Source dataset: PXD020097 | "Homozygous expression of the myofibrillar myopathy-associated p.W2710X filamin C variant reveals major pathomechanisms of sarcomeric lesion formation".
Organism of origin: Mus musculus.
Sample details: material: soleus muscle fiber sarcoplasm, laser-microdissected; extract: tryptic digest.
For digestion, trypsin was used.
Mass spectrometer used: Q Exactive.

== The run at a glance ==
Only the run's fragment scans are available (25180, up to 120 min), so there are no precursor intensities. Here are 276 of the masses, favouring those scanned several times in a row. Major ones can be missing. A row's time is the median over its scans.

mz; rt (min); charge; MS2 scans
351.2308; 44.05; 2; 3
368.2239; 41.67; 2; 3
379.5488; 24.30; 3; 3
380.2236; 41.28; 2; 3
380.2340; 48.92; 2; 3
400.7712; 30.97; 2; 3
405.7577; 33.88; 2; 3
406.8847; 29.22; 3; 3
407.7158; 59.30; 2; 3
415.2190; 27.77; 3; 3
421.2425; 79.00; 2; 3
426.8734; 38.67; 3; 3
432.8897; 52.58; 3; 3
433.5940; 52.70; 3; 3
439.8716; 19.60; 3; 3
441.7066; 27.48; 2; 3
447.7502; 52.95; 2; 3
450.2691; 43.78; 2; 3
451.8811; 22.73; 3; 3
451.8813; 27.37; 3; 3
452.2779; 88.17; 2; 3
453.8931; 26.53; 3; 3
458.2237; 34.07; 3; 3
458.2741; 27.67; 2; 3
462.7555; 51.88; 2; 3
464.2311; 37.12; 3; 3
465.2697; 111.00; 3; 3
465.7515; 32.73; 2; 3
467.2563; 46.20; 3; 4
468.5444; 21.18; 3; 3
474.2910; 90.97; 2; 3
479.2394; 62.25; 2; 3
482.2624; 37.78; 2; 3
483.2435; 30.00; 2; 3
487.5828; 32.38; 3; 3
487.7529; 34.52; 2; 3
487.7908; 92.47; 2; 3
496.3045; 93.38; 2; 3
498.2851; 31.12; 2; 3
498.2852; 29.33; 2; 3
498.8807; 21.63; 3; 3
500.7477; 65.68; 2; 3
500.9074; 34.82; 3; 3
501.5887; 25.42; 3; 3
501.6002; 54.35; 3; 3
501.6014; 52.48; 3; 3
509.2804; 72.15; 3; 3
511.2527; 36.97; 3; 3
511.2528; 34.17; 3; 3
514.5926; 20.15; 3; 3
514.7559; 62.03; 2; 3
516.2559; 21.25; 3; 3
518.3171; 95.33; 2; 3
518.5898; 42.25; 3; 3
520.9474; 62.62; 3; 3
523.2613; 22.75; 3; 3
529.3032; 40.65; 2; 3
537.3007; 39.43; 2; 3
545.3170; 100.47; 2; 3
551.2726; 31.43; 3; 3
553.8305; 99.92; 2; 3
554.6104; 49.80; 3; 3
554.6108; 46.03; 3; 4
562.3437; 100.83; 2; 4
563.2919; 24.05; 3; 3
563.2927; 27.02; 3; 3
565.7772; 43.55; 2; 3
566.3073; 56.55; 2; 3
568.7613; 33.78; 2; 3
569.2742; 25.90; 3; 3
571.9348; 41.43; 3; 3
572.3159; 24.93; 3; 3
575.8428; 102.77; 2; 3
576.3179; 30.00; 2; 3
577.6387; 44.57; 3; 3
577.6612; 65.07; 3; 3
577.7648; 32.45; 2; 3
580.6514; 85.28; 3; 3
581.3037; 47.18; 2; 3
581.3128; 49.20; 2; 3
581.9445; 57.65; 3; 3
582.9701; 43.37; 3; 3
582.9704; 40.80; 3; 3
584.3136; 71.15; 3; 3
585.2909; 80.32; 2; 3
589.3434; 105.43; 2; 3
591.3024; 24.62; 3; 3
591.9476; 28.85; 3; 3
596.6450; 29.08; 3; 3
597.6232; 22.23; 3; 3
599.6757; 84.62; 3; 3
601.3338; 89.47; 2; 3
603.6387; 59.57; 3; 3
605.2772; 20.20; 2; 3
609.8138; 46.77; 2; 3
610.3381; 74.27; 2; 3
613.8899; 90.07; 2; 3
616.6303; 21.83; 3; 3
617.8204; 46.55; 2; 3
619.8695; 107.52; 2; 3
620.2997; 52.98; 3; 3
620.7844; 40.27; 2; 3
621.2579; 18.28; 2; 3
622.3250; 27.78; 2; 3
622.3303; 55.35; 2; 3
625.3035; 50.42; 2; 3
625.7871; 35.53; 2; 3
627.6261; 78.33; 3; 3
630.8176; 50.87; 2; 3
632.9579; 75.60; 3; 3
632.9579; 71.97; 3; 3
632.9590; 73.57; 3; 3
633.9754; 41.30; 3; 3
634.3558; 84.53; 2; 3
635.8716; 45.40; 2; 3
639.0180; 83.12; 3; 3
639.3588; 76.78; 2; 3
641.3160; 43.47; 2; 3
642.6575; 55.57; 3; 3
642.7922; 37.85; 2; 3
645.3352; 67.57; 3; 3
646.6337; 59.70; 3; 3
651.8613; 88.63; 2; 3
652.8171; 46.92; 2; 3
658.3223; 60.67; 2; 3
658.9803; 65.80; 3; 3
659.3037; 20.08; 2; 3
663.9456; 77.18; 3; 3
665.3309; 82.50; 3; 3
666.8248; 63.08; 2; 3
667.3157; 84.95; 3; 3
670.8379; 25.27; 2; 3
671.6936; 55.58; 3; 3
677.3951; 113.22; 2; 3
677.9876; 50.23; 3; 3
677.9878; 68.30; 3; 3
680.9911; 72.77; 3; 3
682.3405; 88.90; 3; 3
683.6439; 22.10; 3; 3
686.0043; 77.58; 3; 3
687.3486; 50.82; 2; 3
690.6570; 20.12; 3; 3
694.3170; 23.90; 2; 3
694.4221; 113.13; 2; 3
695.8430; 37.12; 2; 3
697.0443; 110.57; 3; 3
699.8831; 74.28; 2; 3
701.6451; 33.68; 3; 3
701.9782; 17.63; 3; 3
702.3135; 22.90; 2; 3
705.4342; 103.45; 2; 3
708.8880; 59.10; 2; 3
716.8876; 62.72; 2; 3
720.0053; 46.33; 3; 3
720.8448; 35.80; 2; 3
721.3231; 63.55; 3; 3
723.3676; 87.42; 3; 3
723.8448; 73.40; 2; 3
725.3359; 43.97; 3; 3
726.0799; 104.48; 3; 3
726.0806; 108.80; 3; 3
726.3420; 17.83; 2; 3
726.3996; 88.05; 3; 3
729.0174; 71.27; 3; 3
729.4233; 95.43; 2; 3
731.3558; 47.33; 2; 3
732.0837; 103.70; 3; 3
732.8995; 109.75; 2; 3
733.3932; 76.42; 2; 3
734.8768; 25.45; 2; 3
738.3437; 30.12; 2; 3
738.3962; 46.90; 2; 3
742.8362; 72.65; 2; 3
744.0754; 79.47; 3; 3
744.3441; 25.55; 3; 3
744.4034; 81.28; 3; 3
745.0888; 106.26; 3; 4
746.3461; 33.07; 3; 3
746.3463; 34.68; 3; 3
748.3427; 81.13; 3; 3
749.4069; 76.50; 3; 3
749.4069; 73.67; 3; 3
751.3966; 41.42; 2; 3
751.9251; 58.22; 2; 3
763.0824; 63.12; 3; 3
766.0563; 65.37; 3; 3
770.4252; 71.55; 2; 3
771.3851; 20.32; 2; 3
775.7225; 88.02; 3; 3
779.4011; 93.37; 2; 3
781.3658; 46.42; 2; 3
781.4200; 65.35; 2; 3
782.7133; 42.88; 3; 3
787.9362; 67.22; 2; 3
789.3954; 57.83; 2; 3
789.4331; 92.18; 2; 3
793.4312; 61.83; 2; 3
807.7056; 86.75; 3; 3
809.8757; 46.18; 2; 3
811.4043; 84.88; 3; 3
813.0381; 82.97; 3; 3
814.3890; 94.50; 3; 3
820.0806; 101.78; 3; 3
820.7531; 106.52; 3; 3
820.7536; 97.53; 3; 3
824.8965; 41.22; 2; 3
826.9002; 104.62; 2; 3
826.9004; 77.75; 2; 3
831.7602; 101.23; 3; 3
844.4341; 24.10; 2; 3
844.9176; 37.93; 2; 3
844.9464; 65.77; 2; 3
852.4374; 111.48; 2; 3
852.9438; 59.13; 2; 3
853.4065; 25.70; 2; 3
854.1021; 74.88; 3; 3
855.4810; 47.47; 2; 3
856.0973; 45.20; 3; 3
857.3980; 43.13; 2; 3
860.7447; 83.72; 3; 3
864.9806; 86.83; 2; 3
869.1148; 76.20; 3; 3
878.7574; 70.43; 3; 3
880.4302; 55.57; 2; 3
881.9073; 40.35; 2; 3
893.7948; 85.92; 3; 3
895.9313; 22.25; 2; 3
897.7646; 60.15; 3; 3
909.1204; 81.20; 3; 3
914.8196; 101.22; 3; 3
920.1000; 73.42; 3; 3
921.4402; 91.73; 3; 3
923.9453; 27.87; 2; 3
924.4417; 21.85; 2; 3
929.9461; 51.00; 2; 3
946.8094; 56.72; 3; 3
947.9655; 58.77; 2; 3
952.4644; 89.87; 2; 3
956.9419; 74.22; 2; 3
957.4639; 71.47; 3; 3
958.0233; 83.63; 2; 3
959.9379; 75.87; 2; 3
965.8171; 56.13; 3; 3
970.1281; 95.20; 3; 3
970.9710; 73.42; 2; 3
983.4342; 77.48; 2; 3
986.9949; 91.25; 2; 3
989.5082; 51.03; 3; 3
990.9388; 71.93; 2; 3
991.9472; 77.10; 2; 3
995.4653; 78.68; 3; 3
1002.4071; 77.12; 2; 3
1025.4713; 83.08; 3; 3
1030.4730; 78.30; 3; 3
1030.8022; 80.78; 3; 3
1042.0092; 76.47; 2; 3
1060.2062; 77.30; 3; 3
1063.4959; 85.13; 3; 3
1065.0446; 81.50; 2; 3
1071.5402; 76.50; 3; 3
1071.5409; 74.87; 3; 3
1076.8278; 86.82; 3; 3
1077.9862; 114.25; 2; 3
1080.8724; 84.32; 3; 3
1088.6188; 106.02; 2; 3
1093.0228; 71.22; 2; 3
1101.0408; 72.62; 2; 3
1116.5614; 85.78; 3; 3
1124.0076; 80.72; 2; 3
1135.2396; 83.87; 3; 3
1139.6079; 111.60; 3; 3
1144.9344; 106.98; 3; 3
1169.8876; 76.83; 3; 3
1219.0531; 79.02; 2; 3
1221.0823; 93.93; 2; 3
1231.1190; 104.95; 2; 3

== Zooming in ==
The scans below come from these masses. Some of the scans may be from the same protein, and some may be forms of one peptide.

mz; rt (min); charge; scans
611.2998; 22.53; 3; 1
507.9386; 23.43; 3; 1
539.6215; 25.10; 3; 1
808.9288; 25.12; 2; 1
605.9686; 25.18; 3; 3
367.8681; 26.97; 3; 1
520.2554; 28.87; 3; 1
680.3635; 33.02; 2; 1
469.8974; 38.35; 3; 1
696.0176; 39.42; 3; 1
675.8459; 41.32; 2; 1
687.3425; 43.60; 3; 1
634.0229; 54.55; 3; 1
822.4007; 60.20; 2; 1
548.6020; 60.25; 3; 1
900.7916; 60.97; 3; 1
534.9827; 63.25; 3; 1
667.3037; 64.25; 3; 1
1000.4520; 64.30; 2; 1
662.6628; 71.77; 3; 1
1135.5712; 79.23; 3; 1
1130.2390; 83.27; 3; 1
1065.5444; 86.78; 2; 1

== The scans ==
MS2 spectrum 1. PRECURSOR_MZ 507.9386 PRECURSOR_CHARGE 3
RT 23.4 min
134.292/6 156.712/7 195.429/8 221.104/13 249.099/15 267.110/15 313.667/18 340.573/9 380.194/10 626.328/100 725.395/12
Peaks accounted for: b(2)-H2O 249.099; b(2) 267.110; y(5)++ 313.667; b(3) 380.194; y(5) 626.328; y(6) 725.395
Assignment: EHISTTKVPEQPR
Estimated confidence: 90%
From: Titin (Ttn, A2ASS6)

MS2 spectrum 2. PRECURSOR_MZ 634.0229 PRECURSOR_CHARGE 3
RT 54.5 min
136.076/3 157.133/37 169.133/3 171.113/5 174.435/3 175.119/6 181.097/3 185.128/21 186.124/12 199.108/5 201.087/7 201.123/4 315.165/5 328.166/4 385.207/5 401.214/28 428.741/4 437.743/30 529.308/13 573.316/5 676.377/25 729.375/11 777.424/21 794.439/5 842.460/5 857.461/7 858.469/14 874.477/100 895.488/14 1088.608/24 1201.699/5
Peaks accounted for: a(2) 157.133; int(PT-CO) 171.113; y(1) 175.119; int(PT-H2O) 181.097; b(2) 185.128; int(GK) 186.124; int(PT) 199.108; int(AE) 201.087; int(EGK) 315.165; b(4) 385.207; y(3) 401.214; y(7)-H2O++ 428.741; y(7)++ 437.743; y(4) 529.308; y(5) 676.377; y(6) 777.424; b(8)-H2O 794.439; y(15)++ 858.469; y(7) 874.477; b(9)-H2O 895.488; y(9) 1088.608; y(10) 1201.699
Assignment: ALAEEGKITIPTFKPER
Estimated confidence: 99%
From: Titin (Ttn, A2ASS6)

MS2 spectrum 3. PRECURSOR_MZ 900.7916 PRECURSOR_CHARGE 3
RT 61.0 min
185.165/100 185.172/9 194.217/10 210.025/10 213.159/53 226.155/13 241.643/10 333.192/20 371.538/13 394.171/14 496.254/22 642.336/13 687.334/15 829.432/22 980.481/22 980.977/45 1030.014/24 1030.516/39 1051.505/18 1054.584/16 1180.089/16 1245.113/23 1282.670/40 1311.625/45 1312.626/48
Peaks accounted for: a(2) 185.165; b(2) 213.159; int(PK) 226.155; y(2) 333.192; y(3) 496.254; y(6) 829.432; y(16)++ 980.481; y(16)++ isotope 980.977; y(17)++ 1030.014; y(17)++ isotope 1030.516; y(8) 1054.584; y(21)++ 1180.089; y(11) 1282.670
Assignment: LVEGGSVVFEC[Carbamidomethyl]QIGGNPKPHVYWK
Estimated confidence: 90%
From: Titin (Ttn, A2ASS6)

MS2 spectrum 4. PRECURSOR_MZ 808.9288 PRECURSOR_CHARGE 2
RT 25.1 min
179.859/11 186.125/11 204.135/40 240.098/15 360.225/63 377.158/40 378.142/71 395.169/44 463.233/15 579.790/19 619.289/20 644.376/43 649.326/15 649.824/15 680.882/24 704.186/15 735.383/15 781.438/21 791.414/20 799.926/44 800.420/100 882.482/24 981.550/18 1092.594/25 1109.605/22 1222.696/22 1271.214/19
Peaks accounted for: y(2)-H2O 186.125; y(2) 204.135; b(2)-H2O 240.098; y(4) 360.225; b(3)-H2O 377.158; b(3)-NH3 378.142; b(3) 395.169; b(10)++ 579.790; b(5)-NH3 619.289; y(7) 644.376; b(12)-NH3++ 649.326; b(12)-NH3++ isotope 649.824; b(6) 735.383; y(8) 781.438; precursor-H2O++ 799.926; precursor-NH3++ 800.420; y(9) 882.482; y(10) 981.550; y(11)-NH3 1092.594; y(11) 1109.605; y(12) 1222.696
Assignment: QEHIQVTHGQVGVGK
Estimated confidence: 99%
From: Titin (Ttn, A2ASS6)

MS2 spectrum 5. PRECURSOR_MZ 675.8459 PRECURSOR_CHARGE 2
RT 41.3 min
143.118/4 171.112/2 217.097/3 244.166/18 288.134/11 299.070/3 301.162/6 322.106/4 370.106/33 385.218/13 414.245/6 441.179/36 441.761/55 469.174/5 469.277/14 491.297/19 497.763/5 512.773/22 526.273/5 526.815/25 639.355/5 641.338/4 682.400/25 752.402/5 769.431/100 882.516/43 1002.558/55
Peaks accounted for: int(AV-CO) 143.118; int(AV) 171.112; y(2) 244.166; b(2) 299.070; int(SGR) 301.162; int(C[Trioxidation]AV) 322.106; b(3) 370.106; y(7)++ 385.218; int(ISGR) 414.245; a(4) 441.179; y(8)++ 441.761; b(4) 469.174; y(4) 469.277; y(9)++ 491.297; y(10)++ 526.815; y(6) 682.400; y(7)-NH3 752.402; y(7) 769.431; y(8) 882.516
Assignment: FC[Trioxidation]AVISGRPQPK
Estimated confidence: 90%
From: Titin (Ttn, A2ASS6)

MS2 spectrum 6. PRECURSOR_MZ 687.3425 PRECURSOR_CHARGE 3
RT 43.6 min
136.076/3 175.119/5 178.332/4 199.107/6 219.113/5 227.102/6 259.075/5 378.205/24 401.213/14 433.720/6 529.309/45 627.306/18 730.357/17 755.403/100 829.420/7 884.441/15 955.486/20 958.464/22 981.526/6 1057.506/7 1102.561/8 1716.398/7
Peaks accounted for: int(EP-CO) 199.107; int(FA) 219.113; int(EP) 227.102; y(6)++ 378.205; y(7)-H2O++ 433.720; y(4) 529.309; b(6) 730.357; y(6) 755.403; b(7) 829.420; y(7) 884.441; y(8) 955.486; b(8) 958.464; y(9) 1102.561
Assignment: C[Carbamidomethyl]KVNVEVEFAEPEPERK
Estimated confidence: 90%
From: Titin (Ttn, A2ASS6)

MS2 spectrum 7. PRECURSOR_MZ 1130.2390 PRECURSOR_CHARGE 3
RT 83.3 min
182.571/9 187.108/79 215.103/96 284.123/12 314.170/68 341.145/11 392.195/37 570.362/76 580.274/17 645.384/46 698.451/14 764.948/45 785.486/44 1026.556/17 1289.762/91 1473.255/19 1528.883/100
Peaks accounted for: a(2) 187.108; b(2) 215.103; int(PGE) 284.123; b(3) 314.170; int(GPGE) 341.145; int(PFF) 392.195; y(5) 570.362; y(11)++ 645.384; y(6) 698.451; y(14)++ 764.948; y(7) 785.486; y(11) 1289.762; y(14) 1528.883
Assignment: DVVMTDTSITEEQAGPGEPAAPFFISKPVVQK
Estimated confidence: 60%
Next best: another sequence or form (40%)
From: Titin (Ttn, A2ASS6), if the peptide is right

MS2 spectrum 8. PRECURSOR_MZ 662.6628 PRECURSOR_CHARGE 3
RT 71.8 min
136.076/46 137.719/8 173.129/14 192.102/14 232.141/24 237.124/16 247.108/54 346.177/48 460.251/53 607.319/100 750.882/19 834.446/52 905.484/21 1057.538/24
Peaks accounted for: imm Y 136.076; y(2) 232.141; a(2) 237.124; b(2)-H2O 247.108; b(3)-H2O 346.177; y(4) 460.251; y(5) 607.319; y(7) 834.446; y(8) 905.484
Assignment: YTVVAGGNMSTANLFVEGR
Estimated confidence: 90%
From: Titin (Ttn, A2ASS6)

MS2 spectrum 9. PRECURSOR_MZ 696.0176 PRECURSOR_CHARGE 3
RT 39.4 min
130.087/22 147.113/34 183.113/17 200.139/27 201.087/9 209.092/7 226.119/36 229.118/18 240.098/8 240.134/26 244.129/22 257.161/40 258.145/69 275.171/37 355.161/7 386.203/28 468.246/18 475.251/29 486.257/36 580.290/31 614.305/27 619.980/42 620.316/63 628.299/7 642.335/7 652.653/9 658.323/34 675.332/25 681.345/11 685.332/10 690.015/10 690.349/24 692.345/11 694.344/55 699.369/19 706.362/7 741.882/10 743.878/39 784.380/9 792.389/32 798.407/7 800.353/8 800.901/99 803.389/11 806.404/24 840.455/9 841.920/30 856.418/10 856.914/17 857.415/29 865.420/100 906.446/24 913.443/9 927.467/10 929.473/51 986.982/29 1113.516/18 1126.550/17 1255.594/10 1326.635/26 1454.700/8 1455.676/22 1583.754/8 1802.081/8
Peaks accounted for: y(1)-NH3 130.087; y(1) 147.113; int(AE) 201.087; b(2) 229.118; int(DK) 244.129; y(2)-H2O 257.161; y(2)-NH3 258.145; y(2) 275.171; y(3)-H2O 386.203; b(4)-H2O 468.246; y(4) 475.251; b(4) 486.257; y(10)++ 580.290; y(16)+++ 619.980; y(16)+++ isotope 620.316; b(11)++ 642.335; y(17)+++ 658.323; y(6) 675.332; precursor-H2O+++ 690.015; precursor-NH3+++ 690.349; y(12)++ 694.344; b(6) 699.369; b(12)++ 706.362; b(13)++ 741.882; y(13)++ 743.878; y(14)-NH3++ 792.389; y(14)++ 800.901; y(7) 803.389; b(14)++ 806.404; b(15)++ 841.920; y(15)-H2O++ 856.418; y(15)-NH3++ 856.914; y(15)-NH3++ isotope 857.415; y(15)++ 865.420; b(16)++ 906.446; y(16)++ 929.473; y(17)++ 986.982; y(14)-NH3 1583.754
Assignment: LDKENVLDRAEQAEAEQK
Estimated confidence: 99%
From: Tropomyosin alpha-3 chain (Tpm3, P21107)

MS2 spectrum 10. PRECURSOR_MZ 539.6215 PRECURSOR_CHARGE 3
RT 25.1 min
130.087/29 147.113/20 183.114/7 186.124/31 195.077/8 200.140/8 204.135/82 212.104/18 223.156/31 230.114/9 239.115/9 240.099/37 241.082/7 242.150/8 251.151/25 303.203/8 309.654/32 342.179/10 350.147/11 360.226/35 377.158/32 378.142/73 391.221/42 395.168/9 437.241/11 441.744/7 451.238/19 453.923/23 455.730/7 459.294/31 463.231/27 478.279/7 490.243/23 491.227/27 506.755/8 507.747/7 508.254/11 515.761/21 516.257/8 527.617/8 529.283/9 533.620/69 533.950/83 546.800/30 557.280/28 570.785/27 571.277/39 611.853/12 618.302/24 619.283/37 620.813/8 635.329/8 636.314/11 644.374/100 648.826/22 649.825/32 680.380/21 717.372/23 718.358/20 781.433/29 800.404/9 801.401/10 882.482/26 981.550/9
The same neutral mass as scan 4, in a different charge state and at about the same time. The peaks in common include scan 4's b(3), y(2), y(4), y(7), y(8), y(9) and y(10).
Peaks accounted for: y(1)-NH3 130.087; y(1) 147.113; y(2)-H2O 186.124; y(2) 204.135; int(HI-CO) 223.156; a(2) 230.114; int(TH) 239.115; b(2)-H2O 240.099; b(2)-NH3 241.082; int(IQ) 242.150; int(HI) 251.151; y(3) 303.203; b(5)-H2O++ 309.654; int(GQVG) 342.179; y(4) 360.226; b(3)-H2O 377.158; b(3)-NH3 378.142; y(8)++ 391.221; b(3) 395.168; y(9)++ 441.744; y(13)+++ 453.923; y(5) 459.294; int(HIQV) 478.279; b(4)-H2O 490.243; b(4)-NH3 491.227; b(9)-H2O++ 506.755; b(4) 508.254; b(9)++ 515.761; precursor-H2O+++ 533.620; precursor-NH3+++ 533.950; y(11)-NH3++ 546.800; b(10)-H2O++ 570.785; b(10)-NH3++ 571.277; y(12)++ 611.853; b(5)-H2O 618.302; b(5)-NH3 619.283; b(11)-NH3++ 620.813; b(5) 636.314; y(7) 644.374; b(12)-H2O++ 648.826; y(13)++ 680.380; b(6)-H2O 717.372; b(6)-NH3 718.358; y(8) 781.433; y(9) 882.482; y(10) 981.550
Assignment: QEHIQVTHGQVGVGK
Estimated confidence: 99%
From: Titin (Ttn, A2ASS6)

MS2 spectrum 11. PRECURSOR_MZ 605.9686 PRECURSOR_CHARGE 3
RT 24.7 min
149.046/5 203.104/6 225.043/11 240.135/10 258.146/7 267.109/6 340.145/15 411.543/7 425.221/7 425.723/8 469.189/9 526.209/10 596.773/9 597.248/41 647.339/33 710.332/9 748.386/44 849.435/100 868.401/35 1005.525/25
Peaks accounted for: int(TT) 203.104; y(2)-H2O 258.146; int(HE) 267.109; b(3) 340.145; y(7)++ 425.221; b(4) 469.189; b(5) 526.209; b(6) 597.248; y(5) 647.339; b(7) 710.332; y(6) 748.386; y(7) 849.435; b(9) 868.401; y(9) 1005.525
Assignment: MAHEGALTGVTTDQKEK
Estimated confidence: 99%
From: Titin (Ttn, A2ASS6)

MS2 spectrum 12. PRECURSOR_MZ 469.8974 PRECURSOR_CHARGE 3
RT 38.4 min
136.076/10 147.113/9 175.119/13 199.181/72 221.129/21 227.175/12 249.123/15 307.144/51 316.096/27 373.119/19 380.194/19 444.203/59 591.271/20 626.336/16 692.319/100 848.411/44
Peaks accounted for: y(1) 147.113; a(2) 199.181; int(TF-CO) 221.129; b(2) 227.175; int(TF) 249.123; y(2) 307.144; y(3) 444.203; y(4) 591.271; y(5) 692.319; y(7) 848.411
Assignment: ILEGM[Oxidation]GVTFHC[Carbamidomethyl]K
Estimated confidence: 99%
From: Titin (Ttn, A2ASS6)

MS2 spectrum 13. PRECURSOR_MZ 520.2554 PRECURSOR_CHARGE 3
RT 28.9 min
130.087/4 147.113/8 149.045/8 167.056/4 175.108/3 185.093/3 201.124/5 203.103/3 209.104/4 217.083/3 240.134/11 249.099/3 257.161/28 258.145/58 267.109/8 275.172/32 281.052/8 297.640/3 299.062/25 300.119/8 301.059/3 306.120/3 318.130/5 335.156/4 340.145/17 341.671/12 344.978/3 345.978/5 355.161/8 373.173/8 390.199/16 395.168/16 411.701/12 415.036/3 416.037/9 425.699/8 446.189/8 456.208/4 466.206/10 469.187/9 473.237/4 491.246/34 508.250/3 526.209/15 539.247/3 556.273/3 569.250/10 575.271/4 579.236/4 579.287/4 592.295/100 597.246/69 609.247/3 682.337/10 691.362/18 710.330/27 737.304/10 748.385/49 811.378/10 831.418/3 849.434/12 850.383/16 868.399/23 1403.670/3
Against scan 11, this peptide measures about 257.14 Da lighter. Recurring here: that scan's b(3), b(4), b(5), b(6), b(7) and b(9). Moved by the same mass: scan 11's y(5) to 390.199 (y(3) here), y(6) to 491.246 (y(4) here), y(7) to 592.295 (y(5) here), y(9) to 748.385 (y(7) here).
Peaks accounted for: y(1)-NH3 130.087; y(1) 147.113; int(TT-CO) 175.108; int(TT-H2O) 185.093; int(VT) 201.124; int(TT) 203.103; int(AH) 209.104; int(TD) 217.083; int(HE-H2O) 249.099; y(2)-H2O 257.161; y(2)-NH3 258.145; int(HE) 267.109; y(2) 275.172; int(TTD-H2O) 300.119; int(TTD) 318.130; b(3) 340.145; y(3)-NH3 373.173; y(3) 390.199; int(AHEG) 395.168; b(9)-H2O++ 425.699; int(TTDQ) 446.189; b(4) 469.187; y(4)-H2O 473.237; y(4) 491.246; b(5) 526.209; a(6) 569.250; y(5)-NH3 575.271; b(6)-H2O 579.236; y(5) 592.295; b(6) 597.246; a(7) 682.337; y(6) 691.362; b(7) 710.330; y(7) 748.385; b(8) 811.378; y(8)-H2O 831.418; y(8) 849.434; b(9)-H2O 850.383; b(9) 868.399
Assignment: MAHEGALTGVTTDQK
Estimated confidence: 99%
From: Titin (Ttn, A2ASS6)

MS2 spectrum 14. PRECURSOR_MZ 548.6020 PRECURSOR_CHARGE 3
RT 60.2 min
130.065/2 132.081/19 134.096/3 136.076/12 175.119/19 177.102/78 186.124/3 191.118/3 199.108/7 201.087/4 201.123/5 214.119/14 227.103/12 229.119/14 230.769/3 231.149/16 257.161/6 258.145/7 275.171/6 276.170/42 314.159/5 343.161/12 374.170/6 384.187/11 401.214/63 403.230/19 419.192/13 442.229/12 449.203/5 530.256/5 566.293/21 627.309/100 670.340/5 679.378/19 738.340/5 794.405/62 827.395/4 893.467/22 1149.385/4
Peaks accounted for: y(1) 175.119; a(2) 186.124; b(2) 214.119; y(5)++ 314.159; int(NVE) 343.161; y(3)-NH3 384.187; y(3) 401.214; b(4) 442.229; y(4) 530.256; y(5) 627.309; b(6) 670.340; y(6)-H2O 738.340; y(7) 827.395
Assignment: VNVEVEFAEPEPER
Estimated confidence: 98%
From: Titin (Ttn, A2ASS6)

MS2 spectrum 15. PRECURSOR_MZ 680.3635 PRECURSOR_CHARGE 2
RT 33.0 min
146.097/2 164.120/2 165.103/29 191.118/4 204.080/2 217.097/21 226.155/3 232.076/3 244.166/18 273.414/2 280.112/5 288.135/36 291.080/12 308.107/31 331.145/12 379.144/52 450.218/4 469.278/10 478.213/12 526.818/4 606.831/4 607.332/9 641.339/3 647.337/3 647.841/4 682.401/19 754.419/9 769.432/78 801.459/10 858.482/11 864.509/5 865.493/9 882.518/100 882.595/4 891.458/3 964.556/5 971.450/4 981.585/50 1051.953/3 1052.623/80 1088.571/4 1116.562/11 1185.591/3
Compared with scan 5, the neutral mass is about 9.04 Da heavier. The peaks in common include scan 5's y(2), y(4), y(6), y(7), y(8) and y(10)++. Moved by the same mass: scan 5's b(2) to 308.107, b(3) to 379.144, b(4) to 478.213.
Peaks accounted for: int(C[Carbamidomethyl]A-CO) 204.080; y(2)-H2O 226.155; int(C[Carbamidomethyl]A) 232.076; y(2) 244.166; a(2) 280.112; b(2) 308.107; int(C[Carbamidomethyl]AV) 331.145; b(3) 379.144; a(4) 450.218; y(4) 469.278; b(4) 478.213; y(10)++ 526.818; y(11)++ 606.831; y(6) 682.401; y(7) 769.432; y(8)-H2O 864.509; y(8)-NH3 865.493; y(8) 882.518; b(8) 891.458; y(9)-NH3 964.556; y(9) 981.585; y(10) 1052.623; a(10) 1088.571; b(10) 1116.562
Assignment: FC[Carbamidomethyl]AVISGRPQPK
Estimated confidence: 99%
From: Titin (Ttn, A2ASS6)

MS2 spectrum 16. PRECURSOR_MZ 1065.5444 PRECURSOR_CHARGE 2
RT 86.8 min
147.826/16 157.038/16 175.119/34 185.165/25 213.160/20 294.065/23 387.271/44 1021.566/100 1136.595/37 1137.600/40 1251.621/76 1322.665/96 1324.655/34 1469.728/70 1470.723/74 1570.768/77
Peaks accounted for: y(1) 175.119; a(2) 185.165; b(2) 213.160; y(3) 387.271; y(9) 1021.566; y(10) 1136.595; y(10) isotope 1137.600; y(11) 1251.621; y(12) 1322.665; y(13) 1469.728; y(13) isotope 1470.723; y(14) 1570.768
Assignment: LVISM[Oxidation]TFADDAGEYTIVIR
Estimated confidence: 99%
From: Titin (Ttn, A2ASS6)

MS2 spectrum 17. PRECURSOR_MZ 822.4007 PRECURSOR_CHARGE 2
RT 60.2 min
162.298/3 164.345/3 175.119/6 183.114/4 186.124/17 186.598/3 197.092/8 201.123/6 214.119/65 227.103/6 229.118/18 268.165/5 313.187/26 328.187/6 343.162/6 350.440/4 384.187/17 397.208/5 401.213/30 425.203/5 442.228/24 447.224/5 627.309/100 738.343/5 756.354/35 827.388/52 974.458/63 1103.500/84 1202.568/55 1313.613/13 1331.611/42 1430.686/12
The same neutral mass as scan 14, in a different charge state and at about the same time. The peaks in common include that scan's b(2), b(4), y(1), y(3), y(5) and y(7).
Peaks accounted for: y(1) 175.119; a(2) 186.124; b(2)-NH3 197.092; int(VE-CO) 201.123; b(2) 214.119; int(EP) 227.103; int(VE) 229.118; b(3) 313.187; int(VEV) 328.187; int(NVE) 343.162; y(3)-NH3 384.187; y(3) 401.213; b(4)-NH3 425.203; b(4) 442.228; int(VEFA) 447.224; y(5) 627.309; y(6)-H2O 738.343; y(6) 756.354; y(7) 827.388; y(8) 974.458; y(9) 1103.500; y(10) 1202.568; y(11) 1331.611; y(12) 1430.686
Assignment: VNVEVEFAEPEPER
Estimated confidence: 99%
From: Titin (Ttn, A2ASS6)

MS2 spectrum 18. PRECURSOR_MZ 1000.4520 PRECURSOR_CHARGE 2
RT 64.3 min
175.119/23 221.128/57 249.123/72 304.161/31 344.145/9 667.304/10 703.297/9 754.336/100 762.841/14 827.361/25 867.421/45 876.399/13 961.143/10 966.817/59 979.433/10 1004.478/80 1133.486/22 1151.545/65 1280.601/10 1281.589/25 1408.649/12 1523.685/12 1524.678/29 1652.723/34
Peaks accounted for: y(1) 175.119; a(2) 221.128; b(2) 249.123; y(2) 304.161; int(VED) 344.145; y(5) 667.304; b(6)-NH3 703.297; y(6) 754.336; y(7) 867.421; y(14)++ 876.399; y(8) 1004.478; b(9) 1133.486; y(9) 1151.545; y(10) 1280.601; y(11) 1408.649; y(12) 1523.685; y(13) 1652.723
Assignment: TFVEDQEFHISSFEER
Estimated confidence: 99%
From: Titin (Ttn, A2ASS6)

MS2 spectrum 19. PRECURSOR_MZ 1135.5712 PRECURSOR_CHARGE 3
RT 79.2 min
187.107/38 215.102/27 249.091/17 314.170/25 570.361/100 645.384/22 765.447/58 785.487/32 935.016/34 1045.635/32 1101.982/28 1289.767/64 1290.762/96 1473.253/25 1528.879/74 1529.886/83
Peaks accounted for: a(2) 187.107; b(2) 215.102; int(M[Oxidation]T) 249.091; b(3) 314.170; y(5) 570.361; y(11)++ 645.384; y(7) 785.487; y(18)++ 935.016; y(9) 1045.635; y(11) 1289.767; y(11) isotope 1290.762; y(14) 1528.879; y(14) isotope 1529.886
Assignment: DVVM[Oxidation]TDTSITEEQAGPGEPAAPFFISKPVVQK
Estimated confidence: 90%
From: Titin (Ttn, A2ASS6)

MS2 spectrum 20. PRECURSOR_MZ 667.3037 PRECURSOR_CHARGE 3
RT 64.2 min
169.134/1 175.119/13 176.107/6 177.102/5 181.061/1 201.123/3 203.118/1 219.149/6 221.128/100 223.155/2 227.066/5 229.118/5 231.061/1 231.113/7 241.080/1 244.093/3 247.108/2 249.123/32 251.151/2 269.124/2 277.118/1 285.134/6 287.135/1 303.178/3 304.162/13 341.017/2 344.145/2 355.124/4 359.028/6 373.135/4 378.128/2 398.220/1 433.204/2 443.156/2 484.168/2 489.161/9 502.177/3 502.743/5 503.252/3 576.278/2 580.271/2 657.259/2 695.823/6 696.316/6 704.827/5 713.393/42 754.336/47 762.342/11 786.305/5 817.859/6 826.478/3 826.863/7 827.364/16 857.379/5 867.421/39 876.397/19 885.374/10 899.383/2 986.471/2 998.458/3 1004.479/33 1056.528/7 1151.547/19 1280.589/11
The same neutral mass as scan 18, at another charge and at about the same time. Recurring here: that scan's y(1), y(2), y(6), y(7), y(8), y(9), y(10) and y(14)++.
Peaks accounted for: y(1) 175.119; int(IS) 201.123; a(2) 221.128; int(HI-CO) 223.155; int(VE) 229.118; b(2)-H2O 231.113; int(DQ) 244.093; b(2) 249.123; int(HI) 251.151; int(EF) 277.118; int(FH) 285.134; y(2)-NH3 287.135; y(2) 304.162; int(VED) 344.145; int(EDQ-H2O) 355.124; int(EDQ) 373.135; int(FHI) 398.220; y(3) 433.204; int(EDQE) 502.177; y(8)++ 502.743; y(9)++ 576.278; y(4) 580.271; y(11)-H2O++ 695.823; y(11)-NH3++ 696.316; y(11)++ 704.827; y(6) 754.336; y(12)++ 762.342; y(13)-H2O++ 817.859; y(13)++ 826.863; y(7) 867.421; y(14)++ 876.397; y(8)-H2O 986.471; y(8) 1004.479; y(9) 1151.547; y(10) 1280.589
Assignment: TFVEDQEFHISSFEER
Estimated confidence: 99%
From: Titin (Ttn, A2ASS6)

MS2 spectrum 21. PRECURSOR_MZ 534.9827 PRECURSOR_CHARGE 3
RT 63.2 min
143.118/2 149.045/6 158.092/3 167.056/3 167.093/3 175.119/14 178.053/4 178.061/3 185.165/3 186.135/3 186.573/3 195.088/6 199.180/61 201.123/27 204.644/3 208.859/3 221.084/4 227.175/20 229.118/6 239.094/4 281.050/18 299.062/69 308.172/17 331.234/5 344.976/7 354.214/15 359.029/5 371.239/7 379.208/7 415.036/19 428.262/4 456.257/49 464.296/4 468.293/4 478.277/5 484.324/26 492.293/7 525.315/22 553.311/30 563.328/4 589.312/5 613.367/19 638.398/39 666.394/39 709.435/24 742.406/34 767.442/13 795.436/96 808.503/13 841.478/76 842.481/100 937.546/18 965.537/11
Peaks accounted for: a(1) 186.135; y(2)-NH3 201.123; int(LGH) 308.172; y(3) 331.234; int(ALGH) 379.208; a(3) 428.262; b(3) 456.257; y(4) 468.293; y(5) 525.315; b(4) 553.311; y(6) 638.398; b(5) 666.394; y(7) 709.435; a(6) 767.442; b(6) 795.436; y(8) 808.503; y(9) 937.546; b(8) 965.537
Assignment: [Carbamidomethyl]-RIEPLEVALGHLAK
Estimated confidence: 70%
Next best: another sequence or form (30%)
From: Titin (Ttn, A2ASS6), if the peptide is right

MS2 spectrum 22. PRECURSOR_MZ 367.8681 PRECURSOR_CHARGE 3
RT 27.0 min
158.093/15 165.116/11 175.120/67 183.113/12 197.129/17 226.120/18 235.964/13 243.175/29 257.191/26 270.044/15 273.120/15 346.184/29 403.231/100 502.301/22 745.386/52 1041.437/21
Peaks accounted for: y(1)-NH3 158.093; y(1) 175.120; y(2)-NH3 273.120; y(3) 403.231; y(4) 502.301; y(6) 745.386
Assignment: LDKENVLDR
Estimated confidence: 99%
From: Tropomyosin alpha-3 chain (Tpm3, P21107)

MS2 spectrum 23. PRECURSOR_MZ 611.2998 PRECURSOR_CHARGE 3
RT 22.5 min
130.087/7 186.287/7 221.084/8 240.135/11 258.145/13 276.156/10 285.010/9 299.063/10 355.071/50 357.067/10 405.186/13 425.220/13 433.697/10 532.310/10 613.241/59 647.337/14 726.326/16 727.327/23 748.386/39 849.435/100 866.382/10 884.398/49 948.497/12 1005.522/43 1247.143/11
Compared with scan 11, this peptide measures about 15.99 Da heavier. Recurring here: that scan's y(5), y(6), y(7), y(7)++ and y(9). Moved by the same mass: scan 11's b(6) to 613.241, b(7) to 726.326, b(9) to 884.398.
Peaks accounted for: y(1)-NH3 130.087; y(2)-H2O 258.145; y(2) 276.156; b(8)-H2O++ 405.186; y(7)++ 425.220; b(9)-H2O++ 433.697; y(4) 532.310; b(6) 613.241; y(5) 647.337; b(7) 726.326; y(6) 748.386; y(7) 849.435; b(9)-H2O 866.382; b(9) 884.398; y(8) 948.497; y(9) 1005.522
Assignment: M[Oxidation]AHEGALTGVTTDQKEK
Estimated confidence: 99%
From: Titin (Ttn, A2ASS6)

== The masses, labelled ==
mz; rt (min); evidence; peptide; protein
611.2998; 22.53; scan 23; M[Oxidation]AHEGALTGVTTDQKEK; Ttn
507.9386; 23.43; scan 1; EHISTTKVPEQPR; Ttn
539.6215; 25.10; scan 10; QEHIQVTHGQVGVGK; Ttn
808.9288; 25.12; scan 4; QEHIQVTHGQVGVGK; Ttn
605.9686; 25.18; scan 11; MAHEGALTGVTTDQKEK; Ttn
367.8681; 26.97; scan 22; LDKENVLDR; Tpm3
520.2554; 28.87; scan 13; MAHEGALTGVTTDQK; Ttn
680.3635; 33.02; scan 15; FC[Carbamidomethyl]AVISGRPQPK; Ttn
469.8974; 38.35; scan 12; ILEGM[Oxidation]GVTFHC[Carbamidomethyl]K; Ttn
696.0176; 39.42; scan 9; LDKENVLDRAEQAEAEQK; Tpm3
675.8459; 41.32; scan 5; FC[Trioxidation]AVISGRPQPK; Ttn
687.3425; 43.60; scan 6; C[Carbamidomethyl]KVNVEVEFAEPEPERK; Ttn
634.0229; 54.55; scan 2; ALAEEGKITIPTFKPER; Ttn
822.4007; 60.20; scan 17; VNVEVEFAEPEPER; Ttn
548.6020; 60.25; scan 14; VNVEVEFAEPEPER; Ttn
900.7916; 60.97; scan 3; LVEGGSVVFEC[Carbamidomethyl]QIGGNPKPHVYWK; Ttn
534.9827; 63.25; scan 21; [Carbamidomethyl]-RIEPLEVALGHLAK (uncertain); Ttn, if the peptide is right
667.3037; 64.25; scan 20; TFVEDQEFHISSFEER; Ttn
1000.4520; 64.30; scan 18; TFVEDQEFHISSFEER; Ttn
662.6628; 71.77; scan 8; YTVVAGGNMSTANLFVEGR; Ttn
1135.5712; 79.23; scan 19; DVVM[Oxidation]TDTSITEEQAGPGEPAAPFFISKPVVQK; Ttn
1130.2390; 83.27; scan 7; DVVMTDTSITEEQAGPGEPAAPFFISKPVVQK (uncertain); Ttn, if the peptide is right
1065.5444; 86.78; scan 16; LVISM[Oxidation]TFADDAGEYTIVIR; Ttn

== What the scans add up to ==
- Scans 1, 2, 3, 4, 5, 6, 8, 10, 11, 12, 13, 14, 15, 16, 17, 18, 19, 20 and 23: 14 peptides of Titin (Ttn, A2ASS6). These scans cover residues 684-698, 740-752, 1063-1118, 1143-1161, 1240-1255, 1304-1315, 1649-1665, 1828-1844, 2058-2074, 3133-3151 and 3264-3275 of its 35213 residues. Scans 7 and 21 may belong here too.
- Scans 9 and 22: 2 peptides of Tropomyosin alpha-3 chain (Tpm3, P21107). These scans cover residues 14-31 of its 285 residues.